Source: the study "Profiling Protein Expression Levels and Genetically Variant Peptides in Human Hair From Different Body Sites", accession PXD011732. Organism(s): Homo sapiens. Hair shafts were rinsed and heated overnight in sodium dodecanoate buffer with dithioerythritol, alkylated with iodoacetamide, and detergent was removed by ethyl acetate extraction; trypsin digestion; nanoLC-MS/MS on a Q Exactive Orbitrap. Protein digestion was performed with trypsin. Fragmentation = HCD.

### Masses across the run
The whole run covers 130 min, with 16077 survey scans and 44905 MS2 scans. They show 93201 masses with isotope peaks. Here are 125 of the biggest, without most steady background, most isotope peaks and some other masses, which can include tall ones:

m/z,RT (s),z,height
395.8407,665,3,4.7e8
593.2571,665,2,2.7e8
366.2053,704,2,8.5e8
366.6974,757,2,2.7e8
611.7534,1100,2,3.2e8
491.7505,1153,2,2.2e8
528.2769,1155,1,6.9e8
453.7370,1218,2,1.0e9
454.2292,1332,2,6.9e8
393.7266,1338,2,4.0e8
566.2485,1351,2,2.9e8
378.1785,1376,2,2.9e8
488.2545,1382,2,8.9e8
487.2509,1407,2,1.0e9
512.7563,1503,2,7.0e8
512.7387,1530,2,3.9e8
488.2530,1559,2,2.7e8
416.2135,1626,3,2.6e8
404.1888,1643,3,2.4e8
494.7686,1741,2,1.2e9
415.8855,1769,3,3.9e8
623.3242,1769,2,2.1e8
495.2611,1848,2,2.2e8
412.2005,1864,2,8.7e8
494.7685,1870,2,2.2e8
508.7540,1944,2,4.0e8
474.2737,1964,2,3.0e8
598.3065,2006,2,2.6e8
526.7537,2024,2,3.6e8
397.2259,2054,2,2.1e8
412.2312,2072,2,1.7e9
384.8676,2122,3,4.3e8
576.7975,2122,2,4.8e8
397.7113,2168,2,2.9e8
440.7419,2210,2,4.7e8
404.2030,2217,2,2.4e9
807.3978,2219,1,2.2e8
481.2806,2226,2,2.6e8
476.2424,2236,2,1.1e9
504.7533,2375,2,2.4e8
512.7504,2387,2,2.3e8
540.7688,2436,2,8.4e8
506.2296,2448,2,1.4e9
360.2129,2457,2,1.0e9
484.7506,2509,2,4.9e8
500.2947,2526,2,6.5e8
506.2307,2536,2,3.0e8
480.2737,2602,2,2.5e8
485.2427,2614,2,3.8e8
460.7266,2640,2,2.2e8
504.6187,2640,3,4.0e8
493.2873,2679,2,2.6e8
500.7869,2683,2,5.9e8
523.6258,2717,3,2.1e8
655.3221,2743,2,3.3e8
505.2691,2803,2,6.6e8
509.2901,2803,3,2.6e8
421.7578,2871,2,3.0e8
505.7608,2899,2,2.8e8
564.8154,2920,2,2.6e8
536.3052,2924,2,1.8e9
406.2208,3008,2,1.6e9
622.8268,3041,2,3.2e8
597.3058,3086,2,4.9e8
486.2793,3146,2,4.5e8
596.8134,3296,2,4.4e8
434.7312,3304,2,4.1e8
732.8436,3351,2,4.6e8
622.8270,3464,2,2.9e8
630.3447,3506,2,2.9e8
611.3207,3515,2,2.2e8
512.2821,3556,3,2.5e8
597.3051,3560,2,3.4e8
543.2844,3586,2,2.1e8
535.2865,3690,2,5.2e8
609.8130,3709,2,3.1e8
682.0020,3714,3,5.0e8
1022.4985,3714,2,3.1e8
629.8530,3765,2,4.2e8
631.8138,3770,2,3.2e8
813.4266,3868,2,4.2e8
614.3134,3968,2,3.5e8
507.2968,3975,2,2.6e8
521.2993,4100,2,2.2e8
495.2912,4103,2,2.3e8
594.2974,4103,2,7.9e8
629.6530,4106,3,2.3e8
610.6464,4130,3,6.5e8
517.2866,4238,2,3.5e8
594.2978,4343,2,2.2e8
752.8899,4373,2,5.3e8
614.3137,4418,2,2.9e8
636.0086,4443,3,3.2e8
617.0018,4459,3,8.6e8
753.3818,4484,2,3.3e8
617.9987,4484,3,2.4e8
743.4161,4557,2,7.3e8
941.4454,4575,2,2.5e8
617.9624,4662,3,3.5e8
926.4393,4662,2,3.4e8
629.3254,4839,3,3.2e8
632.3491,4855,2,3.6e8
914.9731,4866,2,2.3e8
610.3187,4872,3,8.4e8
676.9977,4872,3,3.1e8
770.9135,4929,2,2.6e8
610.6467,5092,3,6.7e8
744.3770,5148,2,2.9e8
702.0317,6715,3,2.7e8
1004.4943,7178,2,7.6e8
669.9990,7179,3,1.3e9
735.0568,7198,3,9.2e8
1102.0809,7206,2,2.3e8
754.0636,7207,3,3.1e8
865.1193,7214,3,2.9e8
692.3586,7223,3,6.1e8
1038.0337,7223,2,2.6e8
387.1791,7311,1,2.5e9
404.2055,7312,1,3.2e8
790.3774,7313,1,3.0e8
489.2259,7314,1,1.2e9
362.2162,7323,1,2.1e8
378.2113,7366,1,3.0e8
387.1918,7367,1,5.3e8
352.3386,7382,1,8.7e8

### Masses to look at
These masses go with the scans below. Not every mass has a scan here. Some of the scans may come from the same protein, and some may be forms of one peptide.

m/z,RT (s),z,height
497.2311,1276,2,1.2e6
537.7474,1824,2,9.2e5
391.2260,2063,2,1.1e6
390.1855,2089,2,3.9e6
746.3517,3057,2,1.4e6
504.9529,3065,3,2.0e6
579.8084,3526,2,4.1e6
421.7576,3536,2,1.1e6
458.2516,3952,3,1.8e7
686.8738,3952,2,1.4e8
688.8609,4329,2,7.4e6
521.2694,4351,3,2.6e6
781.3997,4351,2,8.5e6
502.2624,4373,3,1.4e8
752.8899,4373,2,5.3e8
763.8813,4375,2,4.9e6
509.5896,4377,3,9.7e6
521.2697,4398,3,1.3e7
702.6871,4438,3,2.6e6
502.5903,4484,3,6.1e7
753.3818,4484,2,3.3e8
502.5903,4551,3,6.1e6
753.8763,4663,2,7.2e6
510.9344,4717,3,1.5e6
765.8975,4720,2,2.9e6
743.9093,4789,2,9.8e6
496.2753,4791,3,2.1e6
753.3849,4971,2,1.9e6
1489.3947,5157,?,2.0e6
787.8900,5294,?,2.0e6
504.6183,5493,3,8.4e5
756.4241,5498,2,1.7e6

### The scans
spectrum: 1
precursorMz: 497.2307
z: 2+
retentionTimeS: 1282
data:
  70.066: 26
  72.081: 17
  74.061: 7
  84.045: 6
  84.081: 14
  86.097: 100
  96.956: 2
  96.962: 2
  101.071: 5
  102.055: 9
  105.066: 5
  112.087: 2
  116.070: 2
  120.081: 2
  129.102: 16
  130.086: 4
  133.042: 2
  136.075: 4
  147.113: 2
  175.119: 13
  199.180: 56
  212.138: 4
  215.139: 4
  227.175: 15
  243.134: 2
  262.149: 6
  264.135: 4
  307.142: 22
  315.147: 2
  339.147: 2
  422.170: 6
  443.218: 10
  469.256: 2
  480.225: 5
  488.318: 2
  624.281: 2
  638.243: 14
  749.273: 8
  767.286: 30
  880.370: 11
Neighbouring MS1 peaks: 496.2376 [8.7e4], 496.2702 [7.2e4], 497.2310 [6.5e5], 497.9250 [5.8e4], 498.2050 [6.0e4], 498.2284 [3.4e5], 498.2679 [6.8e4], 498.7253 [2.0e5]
Marked peaks: {"Imm-E-H2O": 84.045, "Imm-K-NH3": 84.081, "Imm-L/I": 86.097, "Imm-E": 102.055, "y1-H2O": 129.102, "y1-NH3": 130.086, "Imm-C(cam)": 133.042, "y1": 147.113, "a2": 199.180, "int. LE-CO": 215.139, "b2": 227.175, "int. LE": 243.134, "y2": 307.142, "y3": 422.170, "y5": 638.243, "y6-H2O": 749.273, "y6": 767.286, "y7": 880.370}
Possible peptides: {"LLESEDC[Carbamidomethyl]K": "99%"}
Source protein: Keratin, type I cuticular Ha3-II (KRT33B, Q14525) (or a close relative)

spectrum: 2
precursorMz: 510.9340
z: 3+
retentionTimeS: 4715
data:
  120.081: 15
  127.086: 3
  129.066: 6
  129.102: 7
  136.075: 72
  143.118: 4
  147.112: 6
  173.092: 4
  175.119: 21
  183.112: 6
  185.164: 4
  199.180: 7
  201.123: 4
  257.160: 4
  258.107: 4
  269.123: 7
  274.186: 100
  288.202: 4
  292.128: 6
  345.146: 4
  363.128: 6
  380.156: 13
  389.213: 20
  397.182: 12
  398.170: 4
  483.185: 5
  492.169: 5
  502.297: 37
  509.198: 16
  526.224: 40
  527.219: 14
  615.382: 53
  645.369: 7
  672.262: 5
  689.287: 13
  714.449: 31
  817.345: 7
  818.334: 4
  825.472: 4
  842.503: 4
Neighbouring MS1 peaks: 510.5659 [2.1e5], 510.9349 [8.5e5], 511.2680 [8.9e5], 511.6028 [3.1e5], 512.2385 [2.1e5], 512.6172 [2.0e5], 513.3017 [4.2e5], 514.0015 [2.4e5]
Marked peaks: {"a1": 127.086, "Imm-Y": 136.075, "y1": 175.119, "y2-NH3": 257.160, "int. QE": 258.107, "b2": 269.123, "y2": 274.186, "int. YQ": 292.128, "b3-NH3": 380.156, "y3": 389.213, "b3": 397.182, "y4": 502.297, "b4-NH3": 509.198, "b4": 526.224, "y5": 615.382, "b5-NH3": 672.262, "b5": 689.287, "y6": 714.449, "b6": 817.345, "y7": 842.503}
Possible peptides: {"[Delta:H(2)C(2)]-QNQEYQVLLDVR": "85%"}
Source protein: Keratin, type I cuticular Ha3-II (KRT33B, Q14525) (or a close relative)

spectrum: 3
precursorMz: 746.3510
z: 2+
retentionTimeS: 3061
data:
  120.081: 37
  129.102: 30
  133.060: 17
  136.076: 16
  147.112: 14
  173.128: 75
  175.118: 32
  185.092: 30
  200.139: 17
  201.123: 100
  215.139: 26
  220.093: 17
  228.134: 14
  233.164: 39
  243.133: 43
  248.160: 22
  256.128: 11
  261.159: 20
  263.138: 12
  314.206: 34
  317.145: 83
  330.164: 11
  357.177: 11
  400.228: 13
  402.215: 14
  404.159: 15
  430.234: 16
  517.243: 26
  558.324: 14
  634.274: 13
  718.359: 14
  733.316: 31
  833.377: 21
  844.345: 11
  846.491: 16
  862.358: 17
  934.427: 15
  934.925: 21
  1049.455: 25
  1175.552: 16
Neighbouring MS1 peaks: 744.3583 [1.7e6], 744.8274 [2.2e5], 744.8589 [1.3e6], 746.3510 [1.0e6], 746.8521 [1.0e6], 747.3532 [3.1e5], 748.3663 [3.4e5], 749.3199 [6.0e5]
Marked peaks: {"y1": 133.060, "a2": 173.128, "int. PS": 185.092, "b2": 201.123, "int. LE-CO": 215.139, "y2": 220.093, "int. LE": 243.133, "b3": 314.206, "y3": 317.145, "int. LES": 330.164, "int. C[Carbamidomethyl]KL": 402.215, "int. DC[Carbamidomethyl]K": 404.159, "y4": 430.234, "int. DC[Carbamidomethyl]KL": 517.243, "y5": 558.324, "y6": 718.359, "y7": 833.377, "y9": 1049.455, "b10": 1175.552}
Possible peptides: {"SLLESEDC[Carbamidomethyl]KLPSN": "99%"}
Source protein: Keratin, type I cuticular Ha3-II (KRT33B, Q14525) (or a close relative)

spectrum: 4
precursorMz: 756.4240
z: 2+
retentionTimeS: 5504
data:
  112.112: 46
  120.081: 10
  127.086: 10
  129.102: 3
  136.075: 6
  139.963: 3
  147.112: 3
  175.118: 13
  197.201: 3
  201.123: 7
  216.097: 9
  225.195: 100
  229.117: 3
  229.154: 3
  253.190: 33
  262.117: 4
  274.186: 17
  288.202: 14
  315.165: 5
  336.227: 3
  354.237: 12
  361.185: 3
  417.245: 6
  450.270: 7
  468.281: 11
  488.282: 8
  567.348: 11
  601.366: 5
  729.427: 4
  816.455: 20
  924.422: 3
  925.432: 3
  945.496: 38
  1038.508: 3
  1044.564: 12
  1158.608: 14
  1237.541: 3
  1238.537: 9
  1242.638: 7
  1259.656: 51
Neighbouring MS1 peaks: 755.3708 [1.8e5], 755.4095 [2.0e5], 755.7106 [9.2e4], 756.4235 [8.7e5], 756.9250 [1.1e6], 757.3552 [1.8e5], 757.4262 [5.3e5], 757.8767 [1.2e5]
Marked peaks: {"a1": 112.112, "y1": 175.118, "int. VE-CO": 201.123, "int. TN": 216.097, "a2": 225.195, "int. VE": 229.117, "b2": 253.190, "y2": 288.202, "int. TNV": 315.165, "b3-H2O": 336.227, "b3": 354.237, "y3": 417.245, "b4-H2O": 450.270, "b4": 468.281, "y4": 488.282, "b5": 567.348, "y5": 601.366, "y6": 729.427, "y7": 816.455, "y8": 945.496, "y9": 1044.564, "y10": 1158.608, "y11-NH3": 1242.638, "y11": 1259.656}
Possible peptides: {"[Delta:H(2)C(2)]-LITNVESQLAEIR": "80%"}
Source protein: Keratin, type I cuticular Ha3-II (KRT33B, Q14525) (or a close relative), if the peptide is right

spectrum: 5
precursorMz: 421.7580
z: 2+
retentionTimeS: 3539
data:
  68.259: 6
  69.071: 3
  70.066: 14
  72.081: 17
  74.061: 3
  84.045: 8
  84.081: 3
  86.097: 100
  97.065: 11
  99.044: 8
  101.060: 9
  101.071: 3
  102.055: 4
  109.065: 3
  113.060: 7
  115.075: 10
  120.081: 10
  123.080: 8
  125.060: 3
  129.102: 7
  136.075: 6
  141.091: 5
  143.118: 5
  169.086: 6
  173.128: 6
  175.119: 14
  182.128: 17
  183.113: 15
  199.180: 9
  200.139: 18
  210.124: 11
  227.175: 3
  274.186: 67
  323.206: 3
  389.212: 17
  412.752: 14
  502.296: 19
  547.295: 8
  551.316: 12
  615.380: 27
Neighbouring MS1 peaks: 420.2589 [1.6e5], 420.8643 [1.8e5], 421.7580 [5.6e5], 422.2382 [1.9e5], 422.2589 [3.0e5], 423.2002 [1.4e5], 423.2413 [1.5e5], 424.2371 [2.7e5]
Relative to scan 2, this peptide measures about 688.28 Da lighter. Recurring here: scan 2's y1, y2, y3, y4 and y5.
Marked peaks: {"Imm-V": 72.081, "Imm-Q-NH3": 84.045, "Imm-L/I": 86.097, "a1": 101.071, "y1": 175.119, "int. LL-CO": 199.180, "a2": 200.139, "b2-H2O": 210.124, "int. LL": 227.175, "y2": 274.186, "b3-H2O": 323.206, "y3": 389.212, "p-H2O²⁺": 412.752, "y4": 502.296, "b5-H2O": 551.316, "y5": 615.380}
Possible peptides: {"QVLLDVR": "99%"}
Source protein: Keratin, type I cuticular Ha3-II (KRT33B, Q14525) (or a close relative)

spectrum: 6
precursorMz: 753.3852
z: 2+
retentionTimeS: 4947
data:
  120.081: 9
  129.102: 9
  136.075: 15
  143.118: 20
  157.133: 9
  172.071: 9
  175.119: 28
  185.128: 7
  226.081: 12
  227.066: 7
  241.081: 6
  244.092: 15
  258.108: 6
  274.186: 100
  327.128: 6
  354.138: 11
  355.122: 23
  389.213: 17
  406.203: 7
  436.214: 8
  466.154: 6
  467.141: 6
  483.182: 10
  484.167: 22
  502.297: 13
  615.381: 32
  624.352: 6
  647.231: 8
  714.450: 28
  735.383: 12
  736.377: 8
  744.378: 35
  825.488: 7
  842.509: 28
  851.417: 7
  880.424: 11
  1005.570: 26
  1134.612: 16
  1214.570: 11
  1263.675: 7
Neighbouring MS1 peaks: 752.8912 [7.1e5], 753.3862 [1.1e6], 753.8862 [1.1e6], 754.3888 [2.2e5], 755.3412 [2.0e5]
Against scan 2, this peptide measures about 25.02 Da lighter. Shared peaks include scan 2's y1, y2, y3, y4, y5, y6 and y7. Moved by the same mass: scan 2's b2 to 244.092.
Marked peaks: {"Imm-Y": 136.075, "y1": 175.119, "b2-H2O": 226.081, "b2-NH3": 227.066, "b2": 244.092, "int. QE": 258.108, "y2": 274.186, "b3-H2O": 354.138, "b3-NH3": 355.122, "y3": 389.213, "b4-H2O": 483.182, "b4-NH3": 484.167, "y4": 502.297, "y5": 615.381, "b5-NH3": 647.231, "y6": 714.450, "p-H2O²⁺": 744.378, "y7-NH3": 825.488, "y7": 842.509, "y8": 1005.570, "y9": 1134.612, "b10-H2O": 1214.570}
Possible peptides: {"QN[Deamidated]QEYQVLLDVR": "98%"}
Source protein: Keratin, type I cuticular Ha3-II (KRT33B, Q14525) (or a close relative)

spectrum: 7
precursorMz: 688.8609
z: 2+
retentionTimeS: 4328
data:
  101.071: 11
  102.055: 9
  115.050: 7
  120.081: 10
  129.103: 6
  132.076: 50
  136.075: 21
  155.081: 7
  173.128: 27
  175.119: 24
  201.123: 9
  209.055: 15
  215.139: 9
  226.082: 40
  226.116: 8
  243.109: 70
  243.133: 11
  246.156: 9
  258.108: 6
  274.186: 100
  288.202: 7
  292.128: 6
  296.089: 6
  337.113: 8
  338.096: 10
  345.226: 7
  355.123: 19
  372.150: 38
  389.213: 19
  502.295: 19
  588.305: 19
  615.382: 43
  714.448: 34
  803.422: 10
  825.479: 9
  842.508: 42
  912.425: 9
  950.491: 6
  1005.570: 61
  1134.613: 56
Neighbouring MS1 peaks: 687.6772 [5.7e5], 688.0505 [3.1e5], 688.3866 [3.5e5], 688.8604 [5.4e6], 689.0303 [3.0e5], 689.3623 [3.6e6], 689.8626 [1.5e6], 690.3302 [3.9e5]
Against scan 5, the neutral mass is about 534.21 Da heavier. Recurring here: that scan's y1, y2, y3, y4 and y5.
Marked peaks: {"Imm-Q": 101.071, "Imm-E": 102.055, "Imm-Y": 136.075, "y1": 175.119, "b2-NH3": 226.082, "b2": 243.109, "int. QE": 258.108, "y2": 274.186, "int. YQ": 292.128, "b3-NH3": 355.123, "b3": 372.150, "y3": 389.213, "y4": 502.295, "y5": 615.382, "y6": 714.448, "y7-NH3": 825.479, "y7": 842.508, "y8": 1005.570, "y9": 1134.613}
Possible peptides: {"NQEYQVLLDVR": "99%"}
Source protein: Keratin, type I cuticular Ha3-II (KRT33B, Q14525) (or a close relative)

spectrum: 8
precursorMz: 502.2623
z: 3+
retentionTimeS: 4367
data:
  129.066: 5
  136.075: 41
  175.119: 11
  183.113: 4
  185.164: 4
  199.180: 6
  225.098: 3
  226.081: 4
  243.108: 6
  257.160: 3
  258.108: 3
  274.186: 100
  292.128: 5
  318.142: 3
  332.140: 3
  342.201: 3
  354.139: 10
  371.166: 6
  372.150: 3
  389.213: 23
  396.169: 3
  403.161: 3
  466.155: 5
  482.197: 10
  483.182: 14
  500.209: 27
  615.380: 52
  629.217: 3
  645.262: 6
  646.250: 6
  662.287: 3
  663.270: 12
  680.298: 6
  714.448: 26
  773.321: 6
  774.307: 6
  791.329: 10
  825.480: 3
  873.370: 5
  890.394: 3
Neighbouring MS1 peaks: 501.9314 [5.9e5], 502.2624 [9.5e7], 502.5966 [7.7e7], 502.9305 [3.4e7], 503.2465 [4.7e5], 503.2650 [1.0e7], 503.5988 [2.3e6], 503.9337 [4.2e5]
Against scan 6, the neutral mass is about 0.99 Da lighter. Shared peaks include scan 6's y1, y2, y3, y5 and y6. Shifted by that mass: scan 6's b2 to 243.108.
Marked peaks: {"Imm-Y": 136.075, "y1": 175.119, "b2-H2O": 225.098, "b2-NH3": 226.081, "b2": 243.108, "y2-NH3": 257.160, "int. QE": 258.108, "y2": 274.186, "int. YQ": 292.128, "int. LLD": 342.201, "b3-NH3": 354.139, "b3": 371.166, "int. NQE": 372.150, "y3": 389.213, "b4-H2O": 482.197, "b4-NH3": 483.182, "b4": 500.209, "y5": 615.380, "b5-H2O": 645.262, "b5-NH3": 646.250, "b5": 663.270, "y6": 714.448, "b6-H2O": 773.321, "b6-NH3": 774.307, "b6": 791.329, "y7-NH3": 825.480, "b7-NH3": 873.370, "b7": 890.394}
Possible peptides: {"QNQEYQVLLDVR": "99%"}
Source protein: Keratin, type I cuticular Ha3-II (KRT33B, Q14525) (or a close relative)

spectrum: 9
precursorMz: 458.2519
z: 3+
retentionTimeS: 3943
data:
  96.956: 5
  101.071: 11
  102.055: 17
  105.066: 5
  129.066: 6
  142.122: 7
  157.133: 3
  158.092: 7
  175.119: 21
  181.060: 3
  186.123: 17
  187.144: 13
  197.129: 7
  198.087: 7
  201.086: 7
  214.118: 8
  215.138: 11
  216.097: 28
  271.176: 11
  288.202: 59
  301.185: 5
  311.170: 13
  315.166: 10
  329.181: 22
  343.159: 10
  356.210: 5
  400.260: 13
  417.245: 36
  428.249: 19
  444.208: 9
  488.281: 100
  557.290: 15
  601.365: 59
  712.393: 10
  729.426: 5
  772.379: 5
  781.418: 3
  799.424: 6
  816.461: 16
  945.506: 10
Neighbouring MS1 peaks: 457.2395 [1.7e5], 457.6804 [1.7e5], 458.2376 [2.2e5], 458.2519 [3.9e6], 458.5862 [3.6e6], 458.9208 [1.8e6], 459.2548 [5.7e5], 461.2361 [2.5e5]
Marked peaks: {"Imm-Q": 101.071, "Imm-E": 102.055, "y1-NH3": 158.092, "y1": 175.119, "int. NV-CO": 186.123, "a2": 187.144, "b2-H2O": 197.129, "int. TN-H2O": 198.087, "int. AE": 201.086, "int. NV": 214.118, "b2": 215.138, "int. TN": 216.097, "y2-NH3": 271.176, "y2": 288.202, "y5²⁺": 301.185, "b3-H2O": 311.170, "int. TNV": 315.166, "b3": 329.181, "int. NVE": 343.159, "y6-H2O²⁺": 356.210, "y3": 417.245, "b4": 428.249, "int. TNVE": 444.208, "y4": 488.281, "b5": 557.290, "y5": 601.365, "y6-NH3": 712.393, "y6": 729.426, "b7": 772.379, "y7-NH3": 799.424, "y7": 816.461, "y8": 945.506}
Possible peptides: {"ITNVESQLAEIR": "99%"}
Source protein: Keratin, type I cuticular Ha3-II (KRT33B, Q14525) (or a close relative)

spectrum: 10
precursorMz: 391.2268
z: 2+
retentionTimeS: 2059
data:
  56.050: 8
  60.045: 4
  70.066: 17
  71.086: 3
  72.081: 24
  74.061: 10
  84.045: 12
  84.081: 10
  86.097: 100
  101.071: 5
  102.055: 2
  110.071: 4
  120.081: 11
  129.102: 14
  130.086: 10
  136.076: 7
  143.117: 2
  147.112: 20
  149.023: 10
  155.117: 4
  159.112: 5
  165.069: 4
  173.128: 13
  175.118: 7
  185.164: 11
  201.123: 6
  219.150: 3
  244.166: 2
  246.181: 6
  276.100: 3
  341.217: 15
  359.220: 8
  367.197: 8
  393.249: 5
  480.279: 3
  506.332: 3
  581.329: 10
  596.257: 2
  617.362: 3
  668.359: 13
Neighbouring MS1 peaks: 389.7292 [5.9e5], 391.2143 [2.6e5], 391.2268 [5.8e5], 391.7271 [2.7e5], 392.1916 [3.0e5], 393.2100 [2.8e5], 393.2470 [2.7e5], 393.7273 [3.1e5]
Marked peaks: {"Imm-S": 60.045, "Imm-T": 74.061, "Imm-K-NH3": 84.081, "Imm-L/I": 86.097, "y1-H2O": 129.102, "y1-NH3": 130.086, "Imm-Y": 136.076, "y1": 147.112, "a2": 173.128, "b2": 201.123, "y3": 367.197, "y4": 480.279, "y5": 581.329, "y6": 668.359}
Possible peptides: {"LSTLGYK": "99%"}
Source protein: Keratin-associated protein 24-1 (KRTAP24-1, Q3LI83) (or a close relative)

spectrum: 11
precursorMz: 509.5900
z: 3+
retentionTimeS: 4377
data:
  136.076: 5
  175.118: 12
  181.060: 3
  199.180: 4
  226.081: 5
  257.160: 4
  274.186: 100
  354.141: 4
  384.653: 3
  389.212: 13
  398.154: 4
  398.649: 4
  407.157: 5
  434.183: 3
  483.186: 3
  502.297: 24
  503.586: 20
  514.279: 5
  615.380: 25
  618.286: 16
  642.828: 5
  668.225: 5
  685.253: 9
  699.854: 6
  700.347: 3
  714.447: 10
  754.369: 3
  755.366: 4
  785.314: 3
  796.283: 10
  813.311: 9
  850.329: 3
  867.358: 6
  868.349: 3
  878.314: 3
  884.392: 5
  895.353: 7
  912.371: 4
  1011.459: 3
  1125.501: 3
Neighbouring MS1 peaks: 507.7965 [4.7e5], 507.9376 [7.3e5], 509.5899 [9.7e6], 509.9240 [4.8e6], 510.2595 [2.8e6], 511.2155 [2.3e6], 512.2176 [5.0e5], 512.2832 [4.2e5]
Relative to scan 8, this peptide measures about 21.98 Da heavier. The peaks in common include that scan's y1, y2, y3, y5 and y6. Moved by the same mass: that scan's b5 to 685.253, b6 to 813.311, b7 to 912.371.
Marked peaks: {"Imm-Y": 136.076, "y1": 175.118, "b2-NH3": 226.081, "y2-NH3": 257.160, "y2": 274.186, "b3-NH3": 354.141, "y3": 389.212, "y4": 502.297, "p-H2O³⁺": 503.586, "y5": 615.380, "y10²⁺": 642.828, "b5-NH3": 668.225, "b5": 685.253, "y11²⁺": 699.854, "y6": 714.447, "a6": 785.314, "b6-NH3": 796.283, "b6": 813.311, "b7-NH3": 895.353, "b7": 912.371}
Possible peptides: {"QNQEYQVLLDVR with a sodium ion in place of a proton (+21.982 Da); the site is not settled": "90%"}
Source protein: Keratin, type I cuticular Ha3-II (KRT33B, Q14525) (or a close relative)

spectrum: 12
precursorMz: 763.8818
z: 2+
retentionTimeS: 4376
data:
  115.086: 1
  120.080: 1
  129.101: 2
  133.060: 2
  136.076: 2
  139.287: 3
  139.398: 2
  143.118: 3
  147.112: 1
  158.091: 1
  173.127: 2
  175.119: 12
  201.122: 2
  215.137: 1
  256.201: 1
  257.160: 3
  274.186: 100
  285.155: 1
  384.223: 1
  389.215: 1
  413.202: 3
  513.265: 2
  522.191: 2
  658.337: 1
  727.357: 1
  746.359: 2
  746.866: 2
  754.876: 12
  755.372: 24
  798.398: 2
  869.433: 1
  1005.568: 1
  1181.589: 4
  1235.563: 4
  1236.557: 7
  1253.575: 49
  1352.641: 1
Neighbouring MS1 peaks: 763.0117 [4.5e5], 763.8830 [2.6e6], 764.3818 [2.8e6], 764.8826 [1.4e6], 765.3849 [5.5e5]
Marked peaks: {"Imm-Y": 136.076, "y1-NH3": 158.091, "y1": 175.119, "y2-NH3": 257.160, "y2": 274.186, "y3": 389.215, "b4": 522.191, "p-H2O²⁺": 754.876, "p-NH3²⁺": 755.372, "y8": 1005.568, "b10-H2O": 1235.563, "b10-NH3": 1236.557, "b10": 1253.575, "b11": 1352.641}
Possible peptides: {"QNQEYQVLLDVR with a sodium ion in place of a proton (+21.982 Da) (unlocalised)": "30%"}
Source protein: Keratin, type I cuticular Ha3-II (KRT33B, Q14525) (or a close relative), if the peptide is right

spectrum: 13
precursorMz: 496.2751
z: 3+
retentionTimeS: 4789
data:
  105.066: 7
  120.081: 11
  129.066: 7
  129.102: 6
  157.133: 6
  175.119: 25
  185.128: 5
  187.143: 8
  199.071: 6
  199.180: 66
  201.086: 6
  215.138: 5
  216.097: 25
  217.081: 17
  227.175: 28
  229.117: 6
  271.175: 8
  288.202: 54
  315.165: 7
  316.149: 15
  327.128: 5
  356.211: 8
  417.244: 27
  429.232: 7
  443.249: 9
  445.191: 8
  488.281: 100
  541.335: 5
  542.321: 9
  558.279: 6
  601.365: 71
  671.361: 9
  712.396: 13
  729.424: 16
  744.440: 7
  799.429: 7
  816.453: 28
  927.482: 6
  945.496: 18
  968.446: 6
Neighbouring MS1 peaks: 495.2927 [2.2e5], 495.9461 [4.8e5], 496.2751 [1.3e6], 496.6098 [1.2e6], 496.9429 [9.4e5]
Relative to scan 9, the neutral mass is about 114.07 Da heavier. Shared peaks include scan 9's y1, y2, y3, y4, y5, y6, y7 and y8. Moved by the same mass: that scan's b3 to 443.249 (b4 here), b4 to 542.321 (b5 here), b5 to 671.361 (b6 here).
Marked peaks: {"int. LA-CO": 157.133, "y1": 175.119, "int. LA": 185.128, "int. IT-CO": 187.143, "int. TN[Deamidated]-H2O": 199.071, "a2": 199.180, "int. AE": 201.086, "int. IT": 215.138, "int. SQ": 216.097, "int. TN[Deamidated]": 217.081, "b2": 227.175, "int. VE": 229.117, "y2-NH3": 271.175, "y2": 288.202, "int. TN[Deamidated]V": 316.149, "y6-H2O²⁺": 356.211, "y3": 417.244, "int. ITN[Deamidated]V": 429.232, "b4": 443.249, "int. TN[Deamidated]VE": 445.191, "y4": 488.281, "b5": 542.321, "y5": 601.365, "b6": 671.361, "y6-NH3": 712.396, "y6": 729.424, "y7-NH3": 799.429, "y7": 816.453, "y8-H2O": 927.482, "y8": 945.496}
Possible peptides: {"LITN[Deamidated]VESQLAEIR": "95%"}
Source protein: Keratin, type I cuticular Ha3-II (KRT33B, Q14525) (or a close relative)

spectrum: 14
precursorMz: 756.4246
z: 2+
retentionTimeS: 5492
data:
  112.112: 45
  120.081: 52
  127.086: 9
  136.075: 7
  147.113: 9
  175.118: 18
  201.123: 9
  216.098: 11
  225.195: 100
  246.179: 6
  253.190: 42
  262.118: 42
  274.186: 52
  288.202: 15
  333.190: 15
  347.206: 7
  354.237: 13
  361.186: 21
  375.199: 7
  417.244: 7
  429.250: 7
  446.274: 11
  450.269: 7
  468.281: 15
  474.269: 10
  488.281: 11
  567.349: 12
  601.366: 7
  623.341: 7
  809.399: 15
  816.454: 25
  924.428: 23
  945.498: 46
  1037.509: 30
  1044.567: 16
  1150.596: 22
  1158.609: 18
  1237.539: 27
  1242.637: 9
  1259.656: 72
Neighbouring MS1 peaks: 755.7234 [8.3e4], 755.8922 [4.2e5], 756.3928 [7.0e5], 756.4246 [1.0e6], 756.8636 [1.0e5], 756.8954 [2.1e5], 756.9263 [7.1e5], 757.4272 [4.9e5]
Relative to scan 13, this peptide measures about 25.03 Da heavier. Shared peaks include scan 13's y1, y2, y3, y4, y5, y7 and y8. Moved by the same mass: scan 13's b4 to 468.281, b5 to 567.349.
Marked peaks: {"a1": 112.112, "y1": 175.118, "int. TN": 216.098, "a2": 225.195, "b2": 253.190, "y2": 288.202, "b3": 354.237, "y3": 417.244, "b4-H2O": 450.269, "b4": 468.281, "y4": 488.281, "b5": 567.349, "y5": 601.366, "y7": 816.454, "y8": 945.498, "y9": 1044.567, "y10": 1158.609, "y11-NH3": 1242.637, "y11": 1259.656}
Possible peptides: {"[Delta:H(2)C(2)]-LITNVESQLAEIR": "85%"}
Source protein: Keratin, type I cuticular Ha3-II (KRT33B, Q14525) (or a close relative)

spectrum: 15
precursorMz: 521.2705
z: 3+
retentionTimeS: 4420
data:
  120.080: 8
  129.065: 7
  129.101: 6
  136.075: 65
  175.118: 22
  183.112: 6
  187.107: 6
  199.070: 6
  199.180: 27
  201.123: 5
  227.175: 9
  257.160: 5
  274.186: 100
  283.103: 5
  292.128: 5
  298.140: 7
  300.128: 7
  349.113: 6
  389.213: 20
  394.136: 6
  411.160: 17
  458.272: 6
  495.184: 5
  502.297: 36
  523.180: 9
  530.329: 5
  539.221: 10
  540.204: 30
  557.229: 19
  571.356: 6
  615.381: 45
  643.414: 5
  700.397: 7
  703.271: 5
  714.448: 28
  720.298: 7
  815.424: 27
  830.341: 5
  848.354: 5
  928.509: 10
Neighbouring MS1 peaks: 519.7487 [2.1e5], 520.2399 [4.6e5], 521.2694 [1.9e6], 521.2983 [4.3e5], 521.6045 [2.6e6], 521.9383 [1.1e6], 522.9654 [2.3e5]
Compared with scan 8, this peptide measures about 57.02 Da heavier. The peaks in common include that scan's y1, y2, y3, y5 and y6. Moved by the same mass: scan 8's b2 to 300.128, b4 to 557.229, b5 to 720.298, b6 to 848.354.
Marked peaks: {"Imm-Y": 136.075, "y1": 175.118, "int. LL-CO": 199.180, "int. LL": 227.175, "y2-NH3": 257.160, "y2": 274.186, "b2-NH3": 283.103, "int. YQ": 292.128, "b2": 300.128, "y3": 389.213, "b3-NH3": 411.160, "y4": 502.297, "b4-H2O": 539.221, "b4-NH3": 540.204, "b4": 557.229, "y5": 615.381, "b5-NH3": 703.271, "y6": 714.448, "b5": 720.298, "b6-H2O": 830.341, "b6": 848.354}
Possible peptides: {"[Carbamidomethyl]-QNQEYQVLLDVR": "55%"}
Source protein: Keratin, type I cuticular Ha3-II (KRT33B, Q14525) (or a close relative), if the peptide is right

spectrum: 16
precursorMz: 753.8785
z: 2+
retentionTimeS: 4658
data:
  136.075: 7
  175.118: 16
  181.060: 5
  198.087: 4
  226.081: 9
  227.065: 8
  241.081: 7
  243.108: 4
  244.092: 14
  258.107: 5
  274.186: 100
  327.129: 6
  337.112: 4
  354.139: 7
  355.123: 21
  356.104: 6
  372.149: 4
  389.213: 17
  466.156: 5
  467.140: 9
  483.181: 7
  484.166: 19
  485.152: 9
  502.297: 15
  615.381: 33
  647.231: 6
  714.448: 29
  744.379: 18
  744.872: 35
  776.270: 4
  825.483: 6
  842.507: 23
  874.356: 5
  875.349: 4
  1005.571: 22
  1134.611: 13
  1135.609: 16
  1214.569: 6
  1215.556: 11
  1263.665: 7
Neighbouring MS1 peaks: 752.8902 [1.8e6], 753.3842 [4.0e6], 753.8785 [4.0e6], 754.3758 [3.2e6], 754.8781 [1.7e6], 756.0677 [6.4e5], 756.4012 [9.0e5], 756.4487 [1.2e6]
Marked peaks: {"Imm-Y": 136.075, "y1": 175.118, "b2-H2O": 226.081, "b2-NH3": 227.065, "b2": 244.092, "int. QE": 258.107, "y2": 274.186, "b3-H2O": 354.139, "b3-NH3": 355.123, "b3": 372.149, "y3": 389.213, "b4-H2O": 483.181, "b4-NH3": 484.166, "y4": 502.297, "y5": 615.381, "b5-NH3": 647.231, "y6": 714.448, "p-H2O²⁺": 744.379, "p-NH3²⁺": 744.872, "y7-NH3": 825.483, "y7": 842.507, "b7-NH3": 874.356, "y8": 1005.571, "y9": 1134.611, "y9 iso1": 1135.609, "b10-H2O": 1214.569, "b10-NH3": 1215.556}
Possible peptides: {"QN[Deamidated]QEYQVLLDVR isolated at M+1": "70%", "QNQ[Deamidated]EYQVLLDVR isolated at M+1": "10%", "QN[Deamidated]Q[Deamidated]EYQVLLDVR": "10%"}
Source protein: Keratin, type I cuticular Ha3-II (KRT33B, Q14525) (or a close relative)

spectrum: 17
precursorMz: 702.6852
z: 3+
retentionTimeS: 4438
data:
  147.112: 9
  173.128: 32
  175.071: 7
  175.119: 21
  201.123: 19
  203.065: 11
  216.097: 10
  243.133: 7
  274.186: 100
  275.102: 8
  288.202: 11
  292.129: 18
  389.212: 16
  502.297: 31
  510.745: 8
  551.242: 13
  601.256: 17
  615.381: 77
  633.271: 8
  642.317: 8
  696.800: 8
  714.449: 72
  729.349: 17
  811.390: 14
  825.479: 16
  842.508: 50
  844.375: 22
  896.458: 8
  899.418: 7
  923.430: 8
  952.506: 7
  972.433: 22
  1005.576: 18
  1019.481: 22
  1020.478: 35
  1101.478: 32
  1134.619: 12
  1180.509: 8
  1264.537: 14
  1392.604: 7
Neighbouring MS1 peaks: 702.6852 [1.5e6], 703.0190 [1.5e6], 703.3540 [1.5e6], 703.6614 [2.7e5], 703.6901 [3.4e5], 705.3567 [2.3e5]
Compared with scan 6, the neutral mass is about 600.28 Da heavier. The peaks in common include that scan's y2, y3, y4, y5, y6, y7, y8 and y9. Moved by the same mass: scan 6's b2 to 844.375 (b7 here).
Marked peaks: {"a2": 175.071, "y1": 175.119, "b2": 203.065, "int. LE": 243.133, "y2": 274.186, "int. YQ": 292.129, "y3": 389.212, "y4": 502.297, "b9²⁺": 551.242, "y5": 615.381, "b11²⁺": 696.800, "y6": 714.449, "b6": 729.349, "y7-NH3": 825.479, "y7": 842.508, "b7": 844.375, "y15²⁺": 952.506, "b8": 972.433, "y8": 1005.576, "b9": 1101.478, "y9": 1134.619, "b10": 1264.537, "b11": 1392.604}
Possible peptides: {"SDLERQN[Deamidated]QEYQVLLDVR": "90%"}
Source protein: Keratin, type I cuticular Ha3-II (KRT33B, Q14525) (or a close relative)

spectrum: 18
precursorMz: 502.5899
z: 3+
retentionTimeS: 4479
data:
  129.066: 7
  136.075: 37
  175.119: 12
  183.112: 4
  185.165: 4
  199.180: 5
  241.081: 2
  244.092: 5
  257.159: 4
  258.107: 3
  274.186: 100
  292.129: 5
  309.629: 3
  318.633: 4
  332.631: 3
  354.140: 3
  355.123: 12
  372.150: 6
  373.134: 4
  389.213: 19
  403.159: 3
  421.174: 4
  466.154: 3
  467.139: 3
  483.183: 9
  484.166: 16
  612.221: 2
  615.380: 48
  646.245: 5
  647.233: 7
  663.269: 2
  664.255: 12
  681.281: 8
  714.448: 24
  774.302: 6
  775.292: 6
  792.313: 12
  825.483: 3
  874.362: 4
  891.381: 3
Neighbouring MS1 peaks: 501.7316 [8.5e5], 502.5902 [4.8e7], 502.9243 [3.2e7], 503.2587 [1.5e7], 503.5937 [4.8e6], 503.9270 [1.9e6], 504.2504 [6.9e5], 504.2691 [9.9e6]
The same neutral mass as scan 6, at another charge, but 8 min earlier. Recurring here: that scan's b2, y1, y2, y3, y5 and y6.
Marked peaks: {"Imm-Y": 136.075, "y1": 175.119, "b2": 244.092, "y2-NH3": 257.159, "int. QE": 258.107, "y2": 274.186, "int. YQ": 292.129, "b3-H2O": 354.140, "b3-NH3": 355.123, "b3": 372.150, "int. N[Deamidated]QE": 373.134, "y3": 389.213, "b4-H2O": 483.183, "b4-NH3": 484.166, "y5": 615.380, "b5-H2O": 646.245, "b5-NH3": 647.233, "b5": 664.255, "y6": 714.448, "b6-H2O": 774.302, "b6-NH3": 775.292, "b6": 792.313, "y7-NH3": 825.483, "b7-NH3": 874.362, "b7": 891.381}
Possible peptides: {"QN[Deamidated]QEYQVLLDVR": "98%"}
Source protein: Keratin, type I cuticular Ha3-II (KRT33B, Q14525) (or a close relative)

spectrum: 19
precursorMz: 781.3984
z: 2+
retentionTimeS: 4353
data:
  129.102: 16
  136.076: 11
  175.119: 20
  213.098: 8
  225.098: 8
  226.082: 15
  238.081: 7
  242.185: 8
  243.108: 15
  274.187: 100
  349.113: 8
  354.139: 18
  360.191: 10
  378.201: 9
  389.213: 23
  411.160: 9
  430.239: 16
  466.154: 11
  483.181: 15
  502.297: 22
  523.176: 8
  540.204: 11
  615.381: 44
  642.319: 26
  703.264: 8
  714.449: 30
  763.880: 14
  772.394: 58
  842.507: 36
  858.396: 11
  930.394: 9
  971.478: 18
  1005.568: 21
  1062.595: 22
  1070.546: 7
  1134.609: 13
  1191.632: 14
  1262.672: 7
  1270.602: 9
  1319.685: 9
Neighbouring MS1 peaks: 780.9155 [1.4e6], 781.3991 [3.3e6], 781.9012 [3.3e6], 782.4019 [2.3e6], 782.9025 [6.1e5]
Relative to scan 8, this peptide measures about 57.02 Da heavier. Recurring here: scan 8's b2, y1, y2, y3, y5 and y6.
Marked peaks: {"Imm-Y": 136.076, "y1": 175.119, "b2-H2O": 225.098, "b2-NH3": 226.082, "b2": 243.108, "y2": 274.187, "b3-NH3": 354.139, "y3": 389.213, "y4": 502.297, "b4-NH3": 540.204, "y5": 615.381, "b5-NH3": 703.264, "y6": 714.449, "p-H2O²⁺": 772.394, "y7": 842.507, "b7-NH3": 930.394, "y8": 1005.568, "y9": 1191.632, "b10-H2O": 1270.602, "y10": 1319.685}
Possible peptides: {"QNQE[Carbamidomethyl]YQVLLDVR": "70%"}
Source protein: Keratin, type I cuticular Ha3-II (KRT33B, Q14525) (or a close relative), if the peptide is right

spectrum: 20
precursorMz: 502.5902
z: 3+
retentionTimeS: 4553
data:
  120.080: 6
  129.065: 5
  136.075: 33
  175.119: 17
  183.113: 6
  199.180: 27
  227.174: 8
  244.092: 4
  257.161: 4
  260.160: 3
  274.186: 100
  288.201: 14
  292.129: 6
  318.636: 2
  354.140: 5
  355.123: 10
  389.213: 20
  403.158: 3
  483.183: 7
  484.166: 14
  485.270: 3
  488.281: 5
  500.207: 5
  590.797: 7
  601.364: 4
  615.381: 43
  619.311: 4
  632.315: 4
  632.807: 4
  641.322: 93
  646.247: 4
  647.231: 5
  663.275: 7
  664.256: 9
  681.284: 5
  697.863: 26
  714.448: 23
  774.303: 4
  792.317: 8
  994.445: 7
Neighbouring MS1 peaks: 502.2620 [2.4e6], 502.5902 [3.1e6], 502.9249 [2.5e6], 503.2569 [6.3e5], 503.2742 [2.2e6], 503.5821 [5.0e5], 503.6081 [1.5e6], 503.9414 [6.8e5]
The same precursor as scan 18. The peaks in common include scan 18's b2, b5, b6, y1, y2, y3, y5 and y6.
Marked peaks: {"Imm-Y": 136.075, "y1": 175.119, "int. LL-CO": 199.180, "int. LL": 227.174, "b2": 244.092, "y2-NH3": 257.161, "y2": 274.186, "int. YQ": 292.129, "b3-H2O": 354.140, "b3-NH3": 355.123, "y3": 389.213, "b4-H2O": 483.183, "b4-NH3": 484.166, "y4-NH3": 485.270, "y5": 615.381, "b5-H2O": 646.247, "b5-NH3": 647.231, "b5": 664.256, "y6": 714.448, "b6-H2O": 774.303, "b6": 792.317}
Possible peptides: {"QN[Deamidated]QEYQVLLDVR": "95%"}
Source protein: Keratin, type I cuticular Ha3-II (KRT33B, Q14525) (or a close relative)

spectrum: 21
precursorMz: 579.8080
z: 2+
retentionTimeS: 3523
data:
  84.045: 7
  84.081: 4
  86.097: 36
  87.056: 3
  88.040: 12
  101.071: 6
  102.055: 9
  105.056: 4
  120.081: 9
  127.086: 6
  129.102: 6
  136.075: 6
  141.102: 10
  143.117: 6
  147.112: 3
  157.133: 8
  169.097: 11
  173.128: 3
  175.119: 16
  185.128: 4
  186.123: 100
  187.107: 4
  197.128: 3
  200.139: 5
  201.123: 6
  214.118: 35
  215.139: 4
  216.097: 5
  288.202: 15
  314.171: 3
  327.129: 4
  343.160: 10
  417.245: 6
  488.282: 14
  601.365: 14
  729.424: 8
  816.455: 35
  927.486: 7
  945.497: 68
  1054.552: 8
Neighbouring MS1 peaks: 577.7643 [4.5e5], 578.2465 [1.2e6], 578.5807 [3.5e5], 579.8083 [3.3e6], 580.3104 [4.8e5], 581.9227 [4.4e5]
Relative to scan 9, the neutral mass is about 214.13 Da lighter. Recurring here: scan 9's y1, y2, y3, y4, y5, y6, y7 and y8. Moved by the same mass: scan 9's b4 to 214.118 (b2 here), b5 to 343.160 (b3 here).
Marked peaks: {"Imm-E-H2O": 84.045, "Imm-L/I": 86.097, "a1": 87.056, "Imm-Q": 101.071, "Imm-E": 102.055, "int. LA-CO": 157.133, "y1": 175.119, "int. LA": 185.128, "a2": 186.123, "b2": 214.118, "int. SQ": 216.097, "y2": 288.202, "int. LAE": 314.171, "b3": 343.160, "y3": 417.245, "y4": 488.282, "y5": 601.365, "y6": 729.424, "y7": 816.455, "y8-H2O": 927.486, "y8": 945.497}
Possible peptides: {"NVESQLAEIR": "99%"}
Source protein: Keratin, type I cuticular Ha3-II (KRT33B, Q14525) (or a close relative)

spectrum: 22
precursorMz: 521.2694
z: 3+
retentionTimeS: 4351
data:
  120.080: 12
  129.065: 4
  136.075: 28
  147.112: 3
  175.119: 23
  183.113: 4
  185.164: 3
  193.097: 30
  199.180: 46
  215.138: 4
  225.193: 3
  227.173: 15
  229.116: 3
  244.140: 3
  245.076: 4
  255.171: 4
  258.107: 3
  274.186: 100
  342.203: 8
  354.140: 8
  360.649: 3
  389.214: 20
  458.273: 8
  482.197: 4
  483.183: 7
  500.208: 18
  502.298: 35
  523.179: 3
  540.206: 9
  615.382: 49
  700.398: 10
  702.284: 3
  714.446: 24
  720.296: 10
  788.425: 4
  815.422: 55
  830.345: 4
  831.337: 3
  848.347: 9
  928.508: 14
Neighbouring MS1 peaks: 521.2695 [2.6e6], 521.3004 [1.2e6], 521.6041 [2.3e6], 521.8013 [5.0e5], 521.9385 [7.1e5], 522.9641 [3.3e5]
Marked peaks: -
Possible peptides: no peptide assigned

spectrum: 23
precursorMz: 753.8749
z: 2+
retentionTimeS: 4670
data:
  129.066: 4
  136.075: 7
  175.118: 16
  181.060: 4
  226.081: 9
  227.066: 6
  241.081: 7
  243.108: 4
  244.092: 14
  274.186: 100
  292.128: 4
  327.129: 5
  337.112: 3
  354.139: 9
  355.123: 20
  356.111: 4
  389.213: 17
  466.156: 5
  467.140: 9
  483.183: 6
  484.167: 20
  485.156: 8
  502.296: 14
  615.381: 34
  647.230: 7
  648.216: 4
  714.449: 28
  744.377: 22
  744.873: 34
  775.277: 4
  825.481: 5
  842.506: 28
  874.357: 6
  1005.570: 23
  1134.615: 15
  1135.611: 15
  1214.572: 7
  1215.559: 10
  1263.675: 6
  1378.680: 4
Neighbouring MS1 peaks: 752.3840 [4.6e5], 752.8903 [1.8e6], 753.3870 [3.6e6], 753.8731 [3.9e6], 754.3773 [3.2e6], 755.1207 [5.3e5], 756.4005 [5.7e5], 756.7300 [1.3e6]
Against scan 6, the neutral mass is about 0.98 Da heavier. Recurring here: that scan's y2, y3, y4, y5, y6, y7, y8 and y9.
Marked peaks: {"Imm-Y": 136.075, "y1": 175.118, "b2-H2O": 226.081, "b2-NH3": 227.066, "b2": 244.092, "y2": 274.186, "int. YQ": 292.128, "b3-H2O": 355.123, "b3-NH3": 356.111, "y3": 389.213, "b4-H2O": 484.167, "y4": 502.296, "y5": 615.381, "b5-H2O": 647.230, "b5-NH3": 648.216, "y6": 714.449, "p-H2O²⁺": 744.873, "y7-NH3": 825.481, "y7": 842.506, "b7-H2O": 874.357, "y8": 1005.570, "y9": 1134.615, "y9 iso1": 1135.611, "b10-H2O": 1215.559, "y11": 1378.680}
Possible peptides: {"QN[Deamidated]Q[Deamidated]EYQVLLDVR": "98%"}
Source protein: Keratin, type I cuticular Ha3-II (KRT33B, Q14525) (or a close relative)

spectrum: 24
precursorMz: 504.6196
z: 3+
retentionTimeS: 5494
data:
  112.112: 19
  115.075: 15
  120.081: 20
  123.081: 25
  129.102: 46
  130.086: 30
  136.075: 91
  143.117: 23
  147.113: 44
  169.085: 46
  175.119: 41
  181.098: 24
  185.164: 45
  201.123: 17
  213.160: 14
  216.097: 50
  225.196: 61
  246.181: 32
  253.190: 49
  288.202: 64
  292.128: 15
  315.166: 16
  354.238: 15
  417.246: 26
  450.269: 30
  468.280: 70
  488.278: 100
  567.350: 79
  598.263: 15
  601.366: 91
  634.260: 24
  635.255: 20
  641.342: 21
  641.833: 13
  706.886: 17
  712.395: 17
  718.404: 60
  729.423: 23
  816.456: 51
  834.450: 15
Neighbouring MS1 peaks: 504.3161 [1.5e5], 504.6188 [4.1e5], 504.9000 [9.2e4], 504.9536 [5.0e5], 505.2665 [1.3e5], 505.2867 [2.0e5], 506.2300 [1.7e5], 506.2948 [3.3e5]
The same neutral mass as scan 14, in a different charge state and at about the same time. The peaks in common include that scan's b4, b5, y1, y2, y3, y4, y5 and y7.
Marked peaks: {"a1": 112.112, "y1": 175.119, "int. TN": 216.097, "a2": 225.196, "b2": 253.190, "y2": 288.202, "int. TNV": 315.166, "b3": 354.238, "y3": 417.246, "b4-H2O": 450.269, "b4": 468.280, "y4": 488.278, "b5": 567.350, "y5": 601.366, "y6-NH3": 712.395, "y6": 729.423, "y7": 816.456}
Possible peptides: {"[Delta:H(2)C(2)]-LITNVESQLAEIR": "90%"}
Source protein: Keratin, type I cuticular Ha3-II (KRT33B, Q14525) (or a close relative)

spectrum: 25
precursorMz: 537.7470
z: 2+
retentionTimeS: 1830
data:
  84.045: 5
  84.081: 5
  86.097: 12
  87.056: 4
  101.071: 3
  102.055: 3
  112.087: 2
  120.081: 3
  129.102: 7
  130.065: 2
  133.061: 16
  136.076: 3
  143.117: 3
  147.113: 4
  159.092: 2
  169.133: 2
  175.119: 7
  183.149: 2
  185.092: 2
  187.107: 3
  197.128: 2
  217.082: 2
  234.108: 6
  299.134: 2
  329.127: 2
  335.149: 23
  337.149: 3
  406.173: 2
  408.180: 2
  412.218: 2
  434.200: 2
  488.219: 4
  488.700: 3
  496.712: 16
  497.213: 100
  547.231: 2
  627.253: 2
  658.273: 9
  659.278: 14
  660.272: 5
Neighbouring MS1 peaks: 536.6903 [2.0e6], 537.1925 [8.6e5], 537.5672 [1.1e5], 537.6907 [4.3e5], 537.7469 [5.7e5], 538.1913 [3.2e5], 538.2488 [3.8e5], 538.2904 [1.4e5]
Marked peaks: {"Imm-L/I": 86.097, "Imm-N": 87.056, "y1": 133.061, "a2": 183.149, "y2-NH3": 217.082, "y2": 234.108, "b4": 412.218}
Possible peptides: {"LPSNPC[Carbamidomethyl]ATTN": "70%"}
Source protein: Keratin, type I cuticular Ha3-II (KRT33B, Q14525) (or a close relative), if the peptide is right

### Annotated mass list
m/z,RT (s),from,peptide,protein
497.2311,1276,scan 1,LLESEDC[Carbamidomethyl]K,KRT33B (or a close relative)
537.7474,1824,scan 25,LPSNPC[Carbamidomethyl]ATTN (uncertain),"KRT33B (or a close relative), if the peptide is right"
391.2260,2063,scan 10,LSTLGYK,KRTAP24-1 (or a close relative)
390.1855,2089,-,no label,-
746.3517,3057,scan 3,SLLESEDC[Carbamidomethyl]KLPSN,KRT33B (or a close relative)
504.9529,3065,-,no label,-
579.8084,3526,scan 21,NVESQLAEIR,KRT33B (or a close relative)
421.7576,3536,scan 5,QVLLDVR,KRT33B (or a close relative)
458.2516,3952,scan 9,ITNVESQLAEIR,KRT33B (or a close relative)
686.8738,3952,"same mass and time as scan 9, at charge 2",ITNVESQLAEIR,KRT33B (or a close relative)
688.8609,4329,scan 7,NQEYQVLLDVR,KRT33B (or a close relative)
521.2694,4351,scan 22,no label,-
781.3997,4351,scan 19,QNQE[Carbamidomethyl]YQVLLDVR (uncertain),"KRT33B (or a close relative), if the peptide is right"
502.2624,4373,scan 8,QNQEYQVLLDVR,KRT33B (or a close relative)
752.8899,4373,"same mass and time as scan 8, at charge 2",QNQEYQVLLDVR,KRT33B (or a close relative)
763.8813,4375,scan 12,"QNQEYQVLLDVR, carrying a sodium ion in place of a proton (+21.982 Da) at an undetermined site (only a guess)","KRT33B (or a close relative), if the peptide is right"
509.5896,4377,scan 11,"QNQEYQVLLDVR plus a sodium ion in place of a proton (+21.982 Da), site not determined",KRT33B (or a close relative)
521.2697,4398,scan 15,[Carbamidomethyl]-QNQEYQVLLDVR (uncertain),"KRT33B (or a close relative), if the peptide is right"
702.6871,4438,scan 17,SDLERQN[Deamidated]QEYQVLLDVR,KRT33B (or a close relative)
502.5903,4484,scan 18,QN[Deamidated]QEYQVLLDVR,KRT33B (or a close relative)
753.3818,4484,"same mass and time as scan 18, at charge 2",QN[Deamidated]QEYQVLLDVR,KRT33B (or a close relative)
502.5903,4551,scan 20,QN[Deamidated]QEYQVLLDVR,KRT33B (or a close relative)
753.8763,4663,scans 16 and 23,QN[Deamidated]Q[Deamidated]EYQVLLDVR,KRT33B (or a close relative)
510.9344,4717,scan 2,[Delta:H(2)C(2)]-QNQEYQVLLDVR,KRT33B (or a close relative)
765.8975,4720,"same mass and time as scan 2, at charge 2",[Delta:H(2)C(2)]-QNQEYQVLLDVR,KRT33B (or a close relative)
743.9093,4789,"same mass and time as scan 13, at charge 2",LITN[Deamidated]VESQLAEIR,KRT33B (or a close relative)
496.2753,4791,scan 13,LITN[Deamidated]VESQLAEIR,KRT33B (or a close relative)
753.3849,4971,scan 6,QN[Deamidated]QEYQVLLDVR,KRT33B (or a close relative)
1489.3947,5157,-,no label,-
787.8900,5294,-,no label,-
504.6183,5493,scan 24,[Delta:H(2)C(2)]-LITNVESQLAEIR,KRT33B (or a close relative)
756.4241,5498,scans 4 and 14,[Delta:H(2)C(2)]-LITNVESQLAEIR,KRT33B (or a close relative)

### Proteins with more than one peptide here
- Scans 1, 2, 3, 5, 6, 7, 8, 9, 11, 13, 14, 16, 17, 18, 20, 21, 23 and 24: 9 peptides of Keratin, type I cuticular Ha3-II (KRT33B, Q14525). These scans cover residues 317-346 and 358-370 of its 404 residues. Each could also come from a close relative. Scans 4, 12, 15, 19 and 25 may belong here too.